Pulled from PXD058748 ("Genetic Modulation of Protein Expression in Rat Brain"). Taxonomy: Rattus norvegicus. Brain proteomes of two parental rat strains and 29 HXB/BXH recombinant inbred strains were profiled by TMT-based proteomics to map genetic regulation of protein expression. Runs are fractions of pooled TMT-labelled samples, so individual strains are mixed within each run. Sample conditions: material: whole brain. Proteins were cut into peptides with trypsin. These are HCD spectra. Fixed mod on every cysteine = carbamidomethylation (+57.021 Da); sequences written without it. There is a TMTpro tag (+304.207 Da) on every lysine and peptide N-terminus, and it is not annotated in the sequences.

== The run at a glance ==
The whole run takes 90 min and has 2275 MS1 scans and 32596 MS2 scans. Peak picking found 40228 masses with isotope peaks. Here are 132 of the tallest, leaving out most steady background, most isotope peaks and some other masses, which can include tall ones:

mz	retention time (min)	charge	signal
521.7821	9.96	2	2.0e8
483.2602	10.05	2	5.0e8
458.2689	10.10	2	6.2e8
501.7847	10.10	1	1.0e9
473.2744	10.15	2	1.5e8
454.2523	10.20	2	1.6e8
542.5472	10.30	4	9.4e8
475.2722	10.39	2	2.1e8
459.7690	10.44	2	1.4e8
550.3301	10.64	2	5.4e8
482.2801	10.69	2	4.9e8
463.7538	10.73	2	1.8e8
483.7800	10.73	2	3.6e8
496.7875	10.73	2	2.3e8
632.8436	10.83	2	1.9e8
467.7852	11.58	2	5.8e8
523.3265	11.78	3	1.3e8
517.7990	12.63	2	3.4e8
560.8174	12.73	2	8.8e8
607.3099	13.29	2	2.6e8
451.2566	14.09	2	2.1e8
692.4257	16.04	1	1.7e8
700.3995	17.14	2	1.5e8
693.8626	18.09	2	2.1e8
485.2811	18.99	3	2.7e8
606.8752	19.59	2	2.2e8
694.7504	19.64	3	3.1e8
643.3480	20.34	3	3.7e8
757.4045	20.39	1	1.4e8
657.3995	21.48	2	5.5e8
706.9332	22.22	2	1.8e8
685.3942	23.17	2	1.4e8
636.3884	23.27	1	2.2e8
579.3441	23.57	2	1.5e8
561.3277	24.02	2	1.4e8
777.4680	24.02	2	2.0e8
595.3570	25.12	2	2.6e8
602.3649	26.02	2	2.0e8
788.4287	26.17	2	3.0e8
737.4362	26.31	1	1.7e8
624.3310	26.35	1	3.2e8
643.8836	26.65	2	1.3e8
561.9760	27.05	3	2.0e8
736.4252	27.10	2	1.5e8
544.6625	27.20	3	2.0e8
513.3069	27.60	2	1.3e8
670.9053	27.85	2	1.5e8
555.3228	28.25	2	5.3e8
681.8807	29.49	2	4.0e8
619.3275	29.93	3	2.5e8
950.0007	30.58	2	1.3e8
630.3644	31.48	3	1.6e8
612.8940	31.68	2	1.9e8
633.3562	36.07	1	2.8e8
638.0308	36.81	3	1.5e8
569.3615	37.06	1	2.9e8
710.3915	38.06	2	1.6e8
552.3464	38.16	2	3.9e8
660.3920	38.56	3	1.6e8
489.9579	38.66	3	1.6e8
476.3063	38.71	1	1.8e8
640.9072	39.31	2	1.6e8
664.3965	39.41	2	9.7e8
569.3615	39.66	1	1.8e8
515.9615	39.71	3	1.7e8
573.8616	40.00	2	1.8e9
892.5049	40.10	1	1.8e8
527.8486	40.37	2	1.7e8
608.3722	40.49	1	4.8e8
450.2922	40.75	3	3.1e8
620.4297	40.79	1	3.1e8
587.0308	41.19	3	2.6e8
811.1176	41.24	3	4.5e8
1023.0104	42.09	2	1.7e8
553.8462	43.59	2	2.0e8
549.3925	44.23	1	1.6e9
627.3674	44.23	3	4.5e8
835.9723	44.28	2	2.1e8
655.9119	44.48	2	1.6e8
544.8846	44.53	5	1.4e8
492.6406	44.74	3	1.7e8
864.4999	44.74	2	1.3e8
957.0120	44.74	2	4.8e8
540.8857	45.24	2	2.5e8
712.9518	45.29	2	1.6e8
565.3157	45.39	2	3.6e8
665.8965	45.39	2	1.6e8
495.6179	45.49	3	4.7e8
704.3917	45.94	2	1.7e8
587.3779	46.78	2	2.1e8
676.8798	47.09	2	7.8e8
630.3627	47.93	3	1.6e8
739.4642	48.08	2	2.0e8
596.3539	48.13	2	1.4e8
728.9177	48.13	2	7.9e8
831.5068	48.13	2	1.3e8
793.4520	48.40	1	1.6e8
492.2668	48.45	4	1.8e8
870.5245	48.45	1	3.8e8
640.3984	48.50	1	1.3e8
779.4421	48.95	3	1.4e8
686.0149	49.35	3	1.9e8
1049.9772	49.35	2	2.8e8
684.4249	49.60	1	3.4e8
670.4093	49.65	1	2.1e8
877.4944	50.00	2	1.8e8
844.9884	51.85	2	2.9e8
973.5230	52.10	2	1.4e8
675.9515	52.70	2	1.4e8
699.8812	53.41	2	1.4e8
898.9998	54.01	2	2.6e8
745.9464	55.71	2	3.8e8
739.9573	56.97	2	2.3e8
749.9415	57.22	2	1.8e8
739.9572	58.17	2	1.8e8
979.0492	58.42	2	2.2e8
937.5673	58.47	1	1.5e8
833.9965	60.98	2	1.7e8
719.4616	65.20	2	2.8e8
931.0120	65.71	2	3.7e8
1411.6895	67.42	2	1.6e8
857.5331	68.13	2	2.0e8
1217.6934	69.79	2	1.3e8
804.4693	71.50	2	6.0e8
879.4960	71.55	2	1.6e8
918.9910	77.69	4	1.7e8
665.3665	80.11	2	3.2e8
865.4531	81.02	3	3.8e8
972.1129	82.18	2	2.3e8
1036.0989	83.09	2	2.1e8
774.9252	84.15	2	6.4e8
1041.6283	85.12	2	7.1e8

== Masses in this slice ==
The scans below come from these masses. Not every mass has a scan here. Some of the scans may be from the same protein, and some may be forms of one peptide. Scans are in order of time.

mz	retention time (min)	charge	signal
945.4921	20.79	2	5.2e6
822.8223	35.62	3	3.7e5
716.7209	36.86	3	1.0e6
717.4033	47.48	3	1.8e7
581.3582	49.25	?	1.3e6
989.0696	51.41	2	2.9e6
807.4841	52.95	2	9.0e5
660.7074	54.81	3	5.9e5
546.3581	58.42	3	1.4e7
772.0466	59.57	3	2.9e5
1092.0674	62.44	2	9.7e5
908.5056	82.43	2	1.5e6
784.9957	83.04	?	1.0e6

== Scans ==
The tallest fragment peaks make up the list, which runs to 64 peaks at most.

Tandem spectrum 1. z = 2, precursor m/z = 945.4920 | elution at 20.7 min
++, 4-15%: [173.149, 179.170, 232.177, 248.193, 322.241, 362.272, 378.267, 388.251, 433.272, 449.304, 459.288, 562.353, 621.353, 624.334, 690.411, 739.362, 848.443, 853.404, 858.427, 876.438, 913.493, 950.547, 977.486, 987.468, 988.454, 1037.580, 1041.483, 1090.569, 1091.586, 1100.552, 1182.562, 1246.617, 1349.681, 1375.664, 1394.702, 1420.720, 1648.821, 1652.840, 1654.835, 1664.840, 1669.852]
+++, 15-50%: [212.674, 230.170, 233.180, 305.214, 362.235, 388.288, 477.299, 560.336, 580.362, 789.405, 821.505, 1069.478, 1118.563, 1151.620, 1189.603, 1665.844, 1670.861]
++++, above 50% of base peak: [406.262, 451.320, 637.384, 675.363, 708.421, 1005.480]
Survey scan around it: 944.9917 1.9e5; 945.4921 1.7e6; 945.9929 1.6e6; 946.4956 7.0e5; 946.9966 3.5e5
Sequence: TAM[Oxidation]DNSEIAGEK
Match probability: 99%
Source protein: MICOS complex subunit Mic60 (Immt, Q3KR86)
What each peak is:
y1 451.320
y2 580.362
y3 637.384
y4 708.421
y5 821.505
y6 950.547
y7 1037.580
y8 1151.620
b1 406.262
b2 477.299
b3 624.334
b4 739.362
b5 853.404
b7 1069.478
b8 1182.562
y2-H2O 562.353
y4-H2O 690.411
y10-CH4SO 1349.681
y11-CH4SO 1420.720
b2-H2O 459.288
b3-CH4SO 560.336
b4-CH4SO 675.363
b5-CH4SO 789.405
b6-CH4SO 876.438
b7-CH4SO 1005.480
b8-CH4SO 1118.563
b9-CH4SO 1189.603
b10-CH4SO 1246.617
b11-CH4SO 1375.664
a1 378.267
a2 449.304
a7 1041.483
precursor-CH4SO++ 913.493
cleaved tag 305.214

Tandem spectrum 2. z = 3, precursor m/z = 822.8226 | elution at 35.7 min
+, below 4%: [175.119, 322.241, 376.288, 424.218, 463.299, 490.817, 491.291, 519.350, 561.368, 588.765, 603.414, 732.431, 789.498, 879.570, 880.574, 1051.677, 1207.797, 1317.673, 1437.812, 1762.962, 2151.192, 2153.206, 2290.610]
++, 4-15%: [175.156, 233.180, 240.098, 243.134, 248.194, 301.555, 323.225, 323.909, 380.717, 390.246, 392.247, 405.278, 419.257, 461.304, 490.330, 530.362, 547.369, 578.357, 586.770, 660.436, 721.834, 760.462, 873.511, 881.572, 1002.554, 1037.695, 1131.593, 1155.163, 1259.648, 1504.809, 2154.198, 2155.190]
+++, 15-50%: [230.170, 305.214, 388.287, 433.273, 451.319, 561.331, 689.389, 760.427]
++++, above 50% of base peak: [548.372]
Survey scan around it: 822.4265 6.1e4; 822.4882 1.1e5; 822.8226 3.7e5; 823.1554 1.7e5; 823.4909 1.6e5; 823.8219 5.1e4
Sequence: QQQALEEQGLGKPK
Match probability: 99%
Source protein: Calmodulin-regulated spectrin-associated protein 1 (Camsap1, D3Z8E6)
What each peak is:
y1 451.319
y2 548.372
y4 1037.695
y4++ 519.350
y6 1207.797
b1 433.273
b2 561.331
b3 689.389
b4 760.427
b5 873.511
b6 1002.554
b7 1131.593
b8 1259.648
y2-H2O 530.362
a1 405.278
a4 732.431
int LE 243.134
int GK 490.330
int LGK 603.414
int GLGK 660.436
cleaved tag 305.214

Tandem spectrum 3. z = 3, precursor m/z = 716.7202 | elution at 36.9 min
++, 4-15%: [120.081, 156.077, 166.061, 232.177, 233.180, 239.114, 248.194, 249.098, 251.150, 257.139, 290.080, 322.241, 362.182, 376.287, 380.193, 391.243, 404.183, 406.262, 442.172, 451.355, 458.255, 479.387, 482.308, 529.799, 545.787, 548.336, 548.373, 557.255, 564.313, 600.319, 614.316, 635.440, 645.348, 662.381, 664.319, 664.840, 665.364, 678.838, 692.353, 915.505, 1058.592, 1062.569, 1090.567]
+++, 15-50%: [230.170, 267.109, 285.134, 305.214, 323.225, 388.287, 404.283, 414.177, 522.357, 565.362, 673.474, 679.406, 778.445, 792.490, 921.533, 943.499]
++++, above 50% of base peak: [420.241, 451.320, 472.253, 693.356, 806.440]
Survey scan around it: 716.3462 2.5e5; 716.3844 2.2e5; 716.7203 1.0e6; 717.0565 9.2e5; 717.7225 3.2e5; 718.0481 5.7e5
Sequence: VCEIHFHEINNK
Match probability: 99%
Source protein: RNA-binding protein Musashi homolog 1 (Msi1, Q8K3P4)
What each peak is:
y1 451.320
y2 565.362
y3 679.406
y4 792.490
y5 921.533
y6 1058.592
y6++ 529.799
b1 404.283
b2 564.313
b3 693.356
b4 806.440
b5 943.499
b5++ 472.253
b6 1090.567
b6++ 545.787
b7++ 614.316
b8++ 678.838
y2-NH3 548.336
y3-NH3 662.381
a1 376.287
a3 665.364
a4 778.445
a5 915.505
a6 1062.569
int HE-CO 239.114
int HE-H2O 249.098
int IH 251.150
int HF-CO 257.139
int HE 267.109
int HF 285.134
int CE 290.080
int EIH-H2O 362.182
int EIH 380.193
int FHE 414.177
Imm-F 120.081
cleaved tag 305.214

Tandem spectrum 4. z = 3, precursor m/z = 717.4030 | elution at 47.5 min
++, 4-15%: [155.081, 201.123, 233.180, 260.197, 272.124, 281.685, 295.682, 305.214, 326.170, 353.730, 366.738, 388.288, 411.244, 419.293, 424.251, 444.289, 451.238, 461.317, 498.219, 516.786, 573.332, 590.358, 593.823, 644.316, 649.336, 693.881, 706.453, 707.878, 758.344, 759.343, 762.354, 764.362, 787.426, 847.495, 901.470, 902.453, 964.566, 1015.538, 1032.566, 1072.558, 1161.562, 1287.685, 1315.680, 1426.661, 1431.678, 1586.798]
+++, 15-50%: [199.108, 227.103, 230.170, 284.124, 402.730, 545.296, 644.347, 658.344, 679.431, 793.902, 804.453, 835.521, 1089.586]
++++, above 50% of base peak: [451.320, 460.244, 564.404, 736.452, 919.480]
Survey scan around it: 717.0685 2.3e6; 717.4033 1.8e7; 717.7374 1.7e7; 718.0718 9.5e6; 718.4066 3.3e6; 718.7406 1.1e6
Sequence: REVDDLGPEVGDIK
Match probability: 99%
Source protein: RNA helicase (Dhx15, D3ZD97)
What each peak is:
y1 451.320
y2 564.404
y3 679.431
y4 736.452
y5 835.521
y6 964.566
b1 461.317
b2 590.358
b2++ 295.682
b4 804.453
b4++ 402.730
b5 919.480
b5++ 460.244
b6 1032.566
b6++ 516.786
b7 1089.586
b7++ 545.296
b8++ 593.823
b9 1315.680
b9++ 658.344
b10++ 707.878
b12 1586.798
b12++ 793.902
b2-NH3 573.332
b4-NH3 787.426
b5-H2O 901.470
b5-NH3 902.453
b5-H2O++ 451.238
b6-NH3 1015.538
b7-NH3 1072.558
b9-H2O++ 649.336
a9 1287.685
int GP 155.081
int PE-CO 199.108
int PE 227.103
int VGD 272.124
int GPE 284.124
int PEV 326.170
int PEVGD 498.219
cleaved tag 305.214

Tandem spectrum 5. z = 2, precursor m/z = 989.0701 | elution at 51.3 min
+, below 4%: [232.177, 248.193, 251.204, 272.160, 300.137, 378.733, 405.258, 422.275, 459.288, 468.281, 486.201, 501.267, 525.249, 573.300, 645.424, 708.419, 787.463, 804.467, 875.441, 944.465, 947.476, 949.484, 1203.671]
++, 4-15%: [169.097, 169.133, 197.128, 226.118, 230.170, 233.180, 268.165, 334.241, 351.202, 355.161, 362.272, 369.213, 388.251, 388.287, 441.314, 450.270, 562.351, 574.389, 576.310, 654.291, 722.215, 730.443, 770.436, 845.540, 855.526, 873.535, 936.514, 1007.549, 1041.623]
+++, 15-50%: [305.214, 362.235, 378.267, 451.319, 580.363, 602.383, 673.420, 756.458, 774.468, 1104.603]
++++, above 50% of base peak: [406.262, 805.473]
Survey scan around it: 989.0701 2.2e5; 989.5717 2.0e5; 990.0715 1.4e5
Sequence: TPVATVPAMPQEK
Match probability: 99%
Source protein: Ribosome-binding protein 1 (Rrbp1, F1M853)
What each peak is:
y1 451.319
y2 580.363
y3 708.419
y4 805.473
y5 936.514
y6 1007.549
y7 1104.603
y8 1203.671
b1 406.262
b3 602.383
b4 673.420
b5 774.468
b6 873.535
b8 1041.623
y2-H2O 562.351
y4-H2O 787.463
b5-H2O 756.458
b6-H2O 855.526
a1 378.267
a3 574.389
a4 645.424
a6 845.540
int PA 169.097
int PV-CO 169.133
int PV 197.128
int PQ 226.118
int PVA 268.165
int VAT 272.160
int PAM 300.137
int PQE 355.161
int PVAT 369.213
int PVATV 468.281
int MPQE 486.201
int PAMPQ 525.249
int PAMPQE 654.291
cleaved tag 305.214

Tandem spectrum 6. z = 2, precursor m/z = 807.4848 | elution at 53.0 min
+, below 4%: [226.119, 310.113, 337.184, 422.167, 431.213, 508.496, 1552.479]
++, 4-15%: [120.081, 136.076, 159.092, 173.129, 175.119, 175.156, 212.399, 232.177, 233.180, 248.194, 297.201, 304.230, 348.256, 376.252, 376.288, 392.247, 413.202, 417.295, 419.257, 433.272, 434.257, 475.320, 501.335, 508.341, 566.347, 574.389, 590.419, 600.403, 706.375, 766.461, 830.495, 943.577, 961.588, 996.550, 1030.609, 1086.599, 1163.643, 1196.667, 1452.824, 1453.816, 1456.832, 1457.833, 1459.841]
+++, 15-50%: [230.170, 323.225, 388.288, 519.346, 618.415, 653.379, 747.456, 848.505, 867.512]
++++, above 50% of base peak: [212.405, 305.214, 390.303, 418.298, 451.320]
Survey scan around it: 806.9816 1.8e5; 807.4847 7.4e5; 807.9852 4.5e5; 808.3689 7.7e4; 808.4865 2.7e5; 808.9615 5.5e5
Sequence: ITVETLSDK
Match probability: 99%
Source protein: Leucine-rich repeat neuronal protein 1 (Lrrn1, Q32Q07)
What each peak is:
y1 451.320
y2 566.347
y3 653.379
y4 766.461
y5 867.512
y5++ 434.257
y6 996.550
y8 1196.667
b1 418.298
b2 519.346
b3 618.415
b4 747.456
b5 848.505
b6 961.588
b8 1163.643
b2-H2O 501.335
b3-H2O 600.403
b5-H2O 830.495
b6-H2O 943.577
b7-H2O 1030.609
a1 390.303
a3 590.419
int TVET 431.213
cleaved tag 305.214

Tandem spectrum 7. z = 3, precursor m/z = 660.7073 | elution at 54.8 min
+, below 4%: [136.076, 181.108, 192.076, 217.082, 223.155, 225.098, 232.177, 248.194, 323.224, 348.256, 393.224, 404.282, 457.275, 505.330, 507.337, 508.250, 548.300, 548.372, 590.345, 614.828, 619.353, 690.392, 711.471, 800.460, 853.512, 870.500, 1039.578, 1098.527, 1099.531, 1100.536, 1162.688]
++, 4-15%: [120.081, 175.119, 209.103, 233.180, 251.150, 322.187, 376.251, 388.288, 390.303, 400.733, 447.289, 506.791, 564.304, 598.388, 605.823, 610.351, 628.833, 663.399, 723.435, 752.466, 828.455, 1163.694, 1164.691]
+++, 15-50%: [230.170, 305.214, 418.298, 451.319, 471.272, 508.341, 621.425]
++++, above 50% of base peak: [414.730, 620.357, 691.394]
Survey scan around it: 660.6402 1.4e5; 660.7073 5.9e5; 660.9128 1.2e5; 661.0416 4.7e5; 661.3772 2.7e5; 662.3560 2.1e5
Sequence: ISDAHLADTMIGK
Match probability: 99%
Source protein: Spindlin-1 (Spin1, Q4V8J7)
What each peak is:
y1 451.319
y2 508.341
y3 621.425
y4 752.466
y5 853.512
y7 1039.578
b1 418.298
b2 505.330
b3 620.357
b4 691.394
b5 828.455
b5++ 414.730
b6++ 471.272
b7++ 506.791
b8++ 564.304
b9++ 614.828
b9-H2O++ 605.823
a1 390.303
a4 663.399
a5 800.460
int AH-CO 181.108
int AH 209.103
int DT 217.082
int HL-CO 223.155
int HL 251.150
int AHL 322.187
int AHLA 393.224
cleaved tag 305.214

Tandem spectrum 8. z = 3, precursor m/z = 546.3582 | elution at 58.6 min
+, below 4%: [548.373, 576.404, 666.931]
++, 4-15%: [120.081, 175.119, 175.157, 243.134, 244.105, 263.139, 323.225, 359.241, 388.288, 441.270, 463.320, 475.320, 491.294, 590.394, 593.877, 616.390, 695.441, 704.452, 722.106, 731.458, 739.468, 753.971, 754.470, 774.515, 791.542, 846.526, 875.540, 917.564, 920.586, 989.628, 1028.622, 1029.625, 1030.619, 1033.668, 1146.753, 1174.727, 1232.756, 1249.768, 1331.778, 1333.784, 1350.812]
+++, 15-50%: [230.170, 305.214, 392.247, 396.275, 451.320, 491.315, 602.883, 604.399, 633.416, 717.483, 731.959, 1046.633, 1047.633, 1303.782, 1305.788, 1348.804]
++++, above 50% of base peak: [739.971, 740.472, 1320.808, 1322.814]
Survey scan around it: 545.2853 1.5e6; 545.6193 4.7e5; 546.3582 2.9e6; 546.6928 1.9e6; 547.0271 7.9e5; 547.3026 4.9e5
Sequence: SVLLEAIRK
Match probability: 99%
Source protein: Actin-binding protein WASF1 (Wasf1, Q5BJU7)
What each peak is:
y1 451.320
y4 791.542
y4++ 396.275
y5 920.586
y6 1033.668
y7 1146.753
b1 392.247
b2 491.315
b3 604.399
b4 717.483
b5 846.526
b6 917.564
b8++ 593.877
y2-NH3 590.394
y4-NH3 774.515
a2 463.320
a3 576.404
cleaved tag 305.214

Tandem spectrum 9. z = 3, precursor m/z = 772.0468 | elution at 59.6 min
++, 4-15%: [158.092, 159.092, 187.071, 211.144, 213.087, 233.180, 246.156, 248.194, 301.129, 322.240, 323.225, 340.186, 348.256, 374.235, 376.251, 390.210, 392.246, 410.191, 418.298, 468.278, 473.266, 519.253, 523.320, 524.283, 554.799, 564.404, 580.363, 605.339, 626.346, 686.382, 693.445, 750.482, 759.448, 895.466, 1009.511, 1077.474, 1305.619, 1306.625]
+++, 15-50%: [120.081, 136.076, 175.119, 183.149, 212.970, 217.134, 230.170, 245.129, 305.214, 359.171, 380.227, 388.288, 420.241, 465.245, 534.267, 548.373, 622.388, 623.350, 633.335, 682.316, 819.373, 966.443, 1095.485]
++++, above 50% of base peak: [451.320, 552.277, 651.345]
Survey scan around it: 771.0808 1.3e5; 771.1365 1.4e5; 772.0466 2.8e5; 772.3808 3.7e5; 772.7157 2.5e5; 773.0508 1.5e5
Sequence: CSVPFNPIEFHYENTR
Match probability: 99%
Source protein: Nuclear RNA export factor 1 (Nxf1, O88984)
What each peak is:
y1 175.119
y3 390.210
y4 519.253
y5 682.316
y6 819.373
y6++ 410.191
y7 966.443
y8 1095.485
y10 1305.619
b1 465.245
b2 552.277
b3 651.345
b5 895.466
b6 1009.511
y1-NH3 158.092
y8-H2O 1077.474
b2-H2O 534.267
b3-H2O 633.335
a2 524.283
a3 623.350
int PI-CO 183.149
int PI 211.144
int PF-CO 217.134
int PF 245.129
int HY 301.129
int PIE 340.186
int PFN 359.171
Imm-F 120.081
Imm-Y 136.076
cleaved tag 305.214
y10 13C 1306.625

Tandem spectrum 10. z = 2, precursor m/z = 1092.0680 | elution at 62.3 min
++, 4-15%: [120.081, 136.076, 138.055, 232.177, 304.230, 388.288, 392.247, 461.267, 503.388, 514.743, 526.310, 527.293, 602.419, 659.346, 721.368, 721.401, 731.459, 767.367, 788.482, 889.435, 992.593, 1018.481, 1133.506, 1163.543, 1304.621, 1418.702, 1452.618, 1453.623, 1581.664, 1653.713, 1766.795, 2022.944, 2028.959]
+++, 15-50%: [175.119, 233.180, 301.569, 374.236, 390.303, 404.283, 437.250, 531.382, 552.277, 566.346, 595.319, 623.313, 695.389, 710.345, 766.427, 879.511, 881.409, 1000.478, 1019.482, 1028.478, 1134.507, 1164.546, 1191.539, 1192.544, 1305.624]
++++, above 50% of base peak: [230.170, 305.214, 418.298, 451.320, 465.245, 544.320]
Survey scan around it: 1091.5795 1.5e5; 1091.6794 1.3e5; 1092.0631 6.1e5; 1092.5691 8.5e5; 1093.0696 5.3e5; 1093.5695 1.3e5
Sequence: CSASGNFYILAEDK
Match probability: 99%
Source protein: Isoleucine--tRNA ligase, mitochondrial (Iars2, A0A0G2K261)
What each peak is:
y1 451.320
y2 566.346
y3 695.389
y4 766.427
y5 879.511
y6 992.593
b1 465.245
b2 552.277
b3 623.313
b4 710.345
b5 767.367
b6 881.409
b7 1028.478
b8 1191.539
b9 1304.621
a1 437.250
a3 595.319
a7 1000.478
a8 1163.543
Imm-F 120.081
Imm-Y 136.076
cleaved tag 305.214
b8 13C 1192.544

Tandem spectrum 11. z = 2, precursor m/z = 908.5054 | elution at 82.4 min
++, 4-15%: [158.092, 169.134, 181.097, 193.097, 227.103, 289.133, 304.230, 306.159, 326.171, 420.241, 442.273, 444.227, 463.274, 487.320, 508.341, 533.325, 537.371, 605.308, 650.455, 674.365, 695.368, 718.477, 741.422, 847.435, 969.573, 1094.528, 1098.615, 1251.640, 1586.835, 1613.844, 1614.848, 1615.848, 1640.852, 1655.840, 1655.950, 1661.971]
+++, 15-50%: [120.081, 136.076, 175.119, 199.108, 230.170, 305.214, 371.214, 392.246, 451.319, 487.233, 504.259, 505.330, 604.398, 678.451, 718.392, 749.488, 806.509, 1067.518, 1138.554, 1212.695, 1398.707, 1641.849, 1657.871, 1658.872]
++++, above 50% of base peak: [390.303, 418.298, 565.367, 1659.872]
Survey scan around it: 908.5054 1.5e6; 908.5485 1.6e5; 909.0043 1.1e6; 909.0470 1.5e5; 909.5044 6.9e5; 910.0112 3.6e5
Sequence: LFLAGYELTPTMR
Match probability: 99%
Source protein: Similar to Vacuolar protein sorting 26 homolog (VPS26 protein homolog), isoform CRA_a (Vps26b, M0R4K2)
What each peak is:
y1 175.119
y2 306.159
y4 504.259
y5 605.308
y6 718.392
y7 847.435
y9 1067.518
y10 1138.554
y11 1251.640
y12 1398.707
b1 418.298
b2 565.367
b3 678.451
b4 749.488
b5 806.509
b6 969.573
b7 1098.615
y1-NH3 158.092
y2-NH3 289.133
y4-NH3 487.233
a1 390.303
a2 537.371
a3 650.455
int TP-H2O 181.097
int TP 199.108
Imm-F 120.081
Imm-Y 136.076
cleaved tag 305.214

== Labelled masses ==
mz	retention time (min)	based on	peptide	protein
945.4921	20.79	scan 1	TAM[Oxidation]DNSEIAGEK	Immt
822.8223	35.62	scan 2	QQQALEEQGLGKPK	Camsap1
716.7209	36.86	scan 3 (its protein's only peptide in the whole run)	VCEIHFHEINNK	Msi1 (rests on one peptide)
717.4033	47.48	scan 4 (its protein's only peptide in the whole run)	REVDDLGPEVGDIK	Dhx15 (rests on one peptide)
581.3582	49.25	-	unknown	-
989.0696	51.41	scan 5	TPVATVPAMPQEK	Rrbp1
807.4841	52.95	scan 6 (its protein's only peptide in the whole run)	ITVETLSDK	Lrrn1 (rests on one peptide)
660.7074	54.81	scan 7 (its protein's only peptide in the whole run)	ISDAHLADTMIGK	Spin1 (rests on one peptide)
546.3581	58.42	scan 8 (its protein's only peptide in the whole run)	SVLLEAIRK	Wasf1 (rests on one peptide)
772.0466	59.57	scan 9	CSVPFNPIEFHYENTR	Nxf1
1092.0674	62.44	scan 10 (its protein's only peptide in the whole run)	CSASGNFYILAEDK	Iars2 (rests on one peptide)
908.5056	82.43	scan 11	LFLAGYELTPTMR	Vps26b
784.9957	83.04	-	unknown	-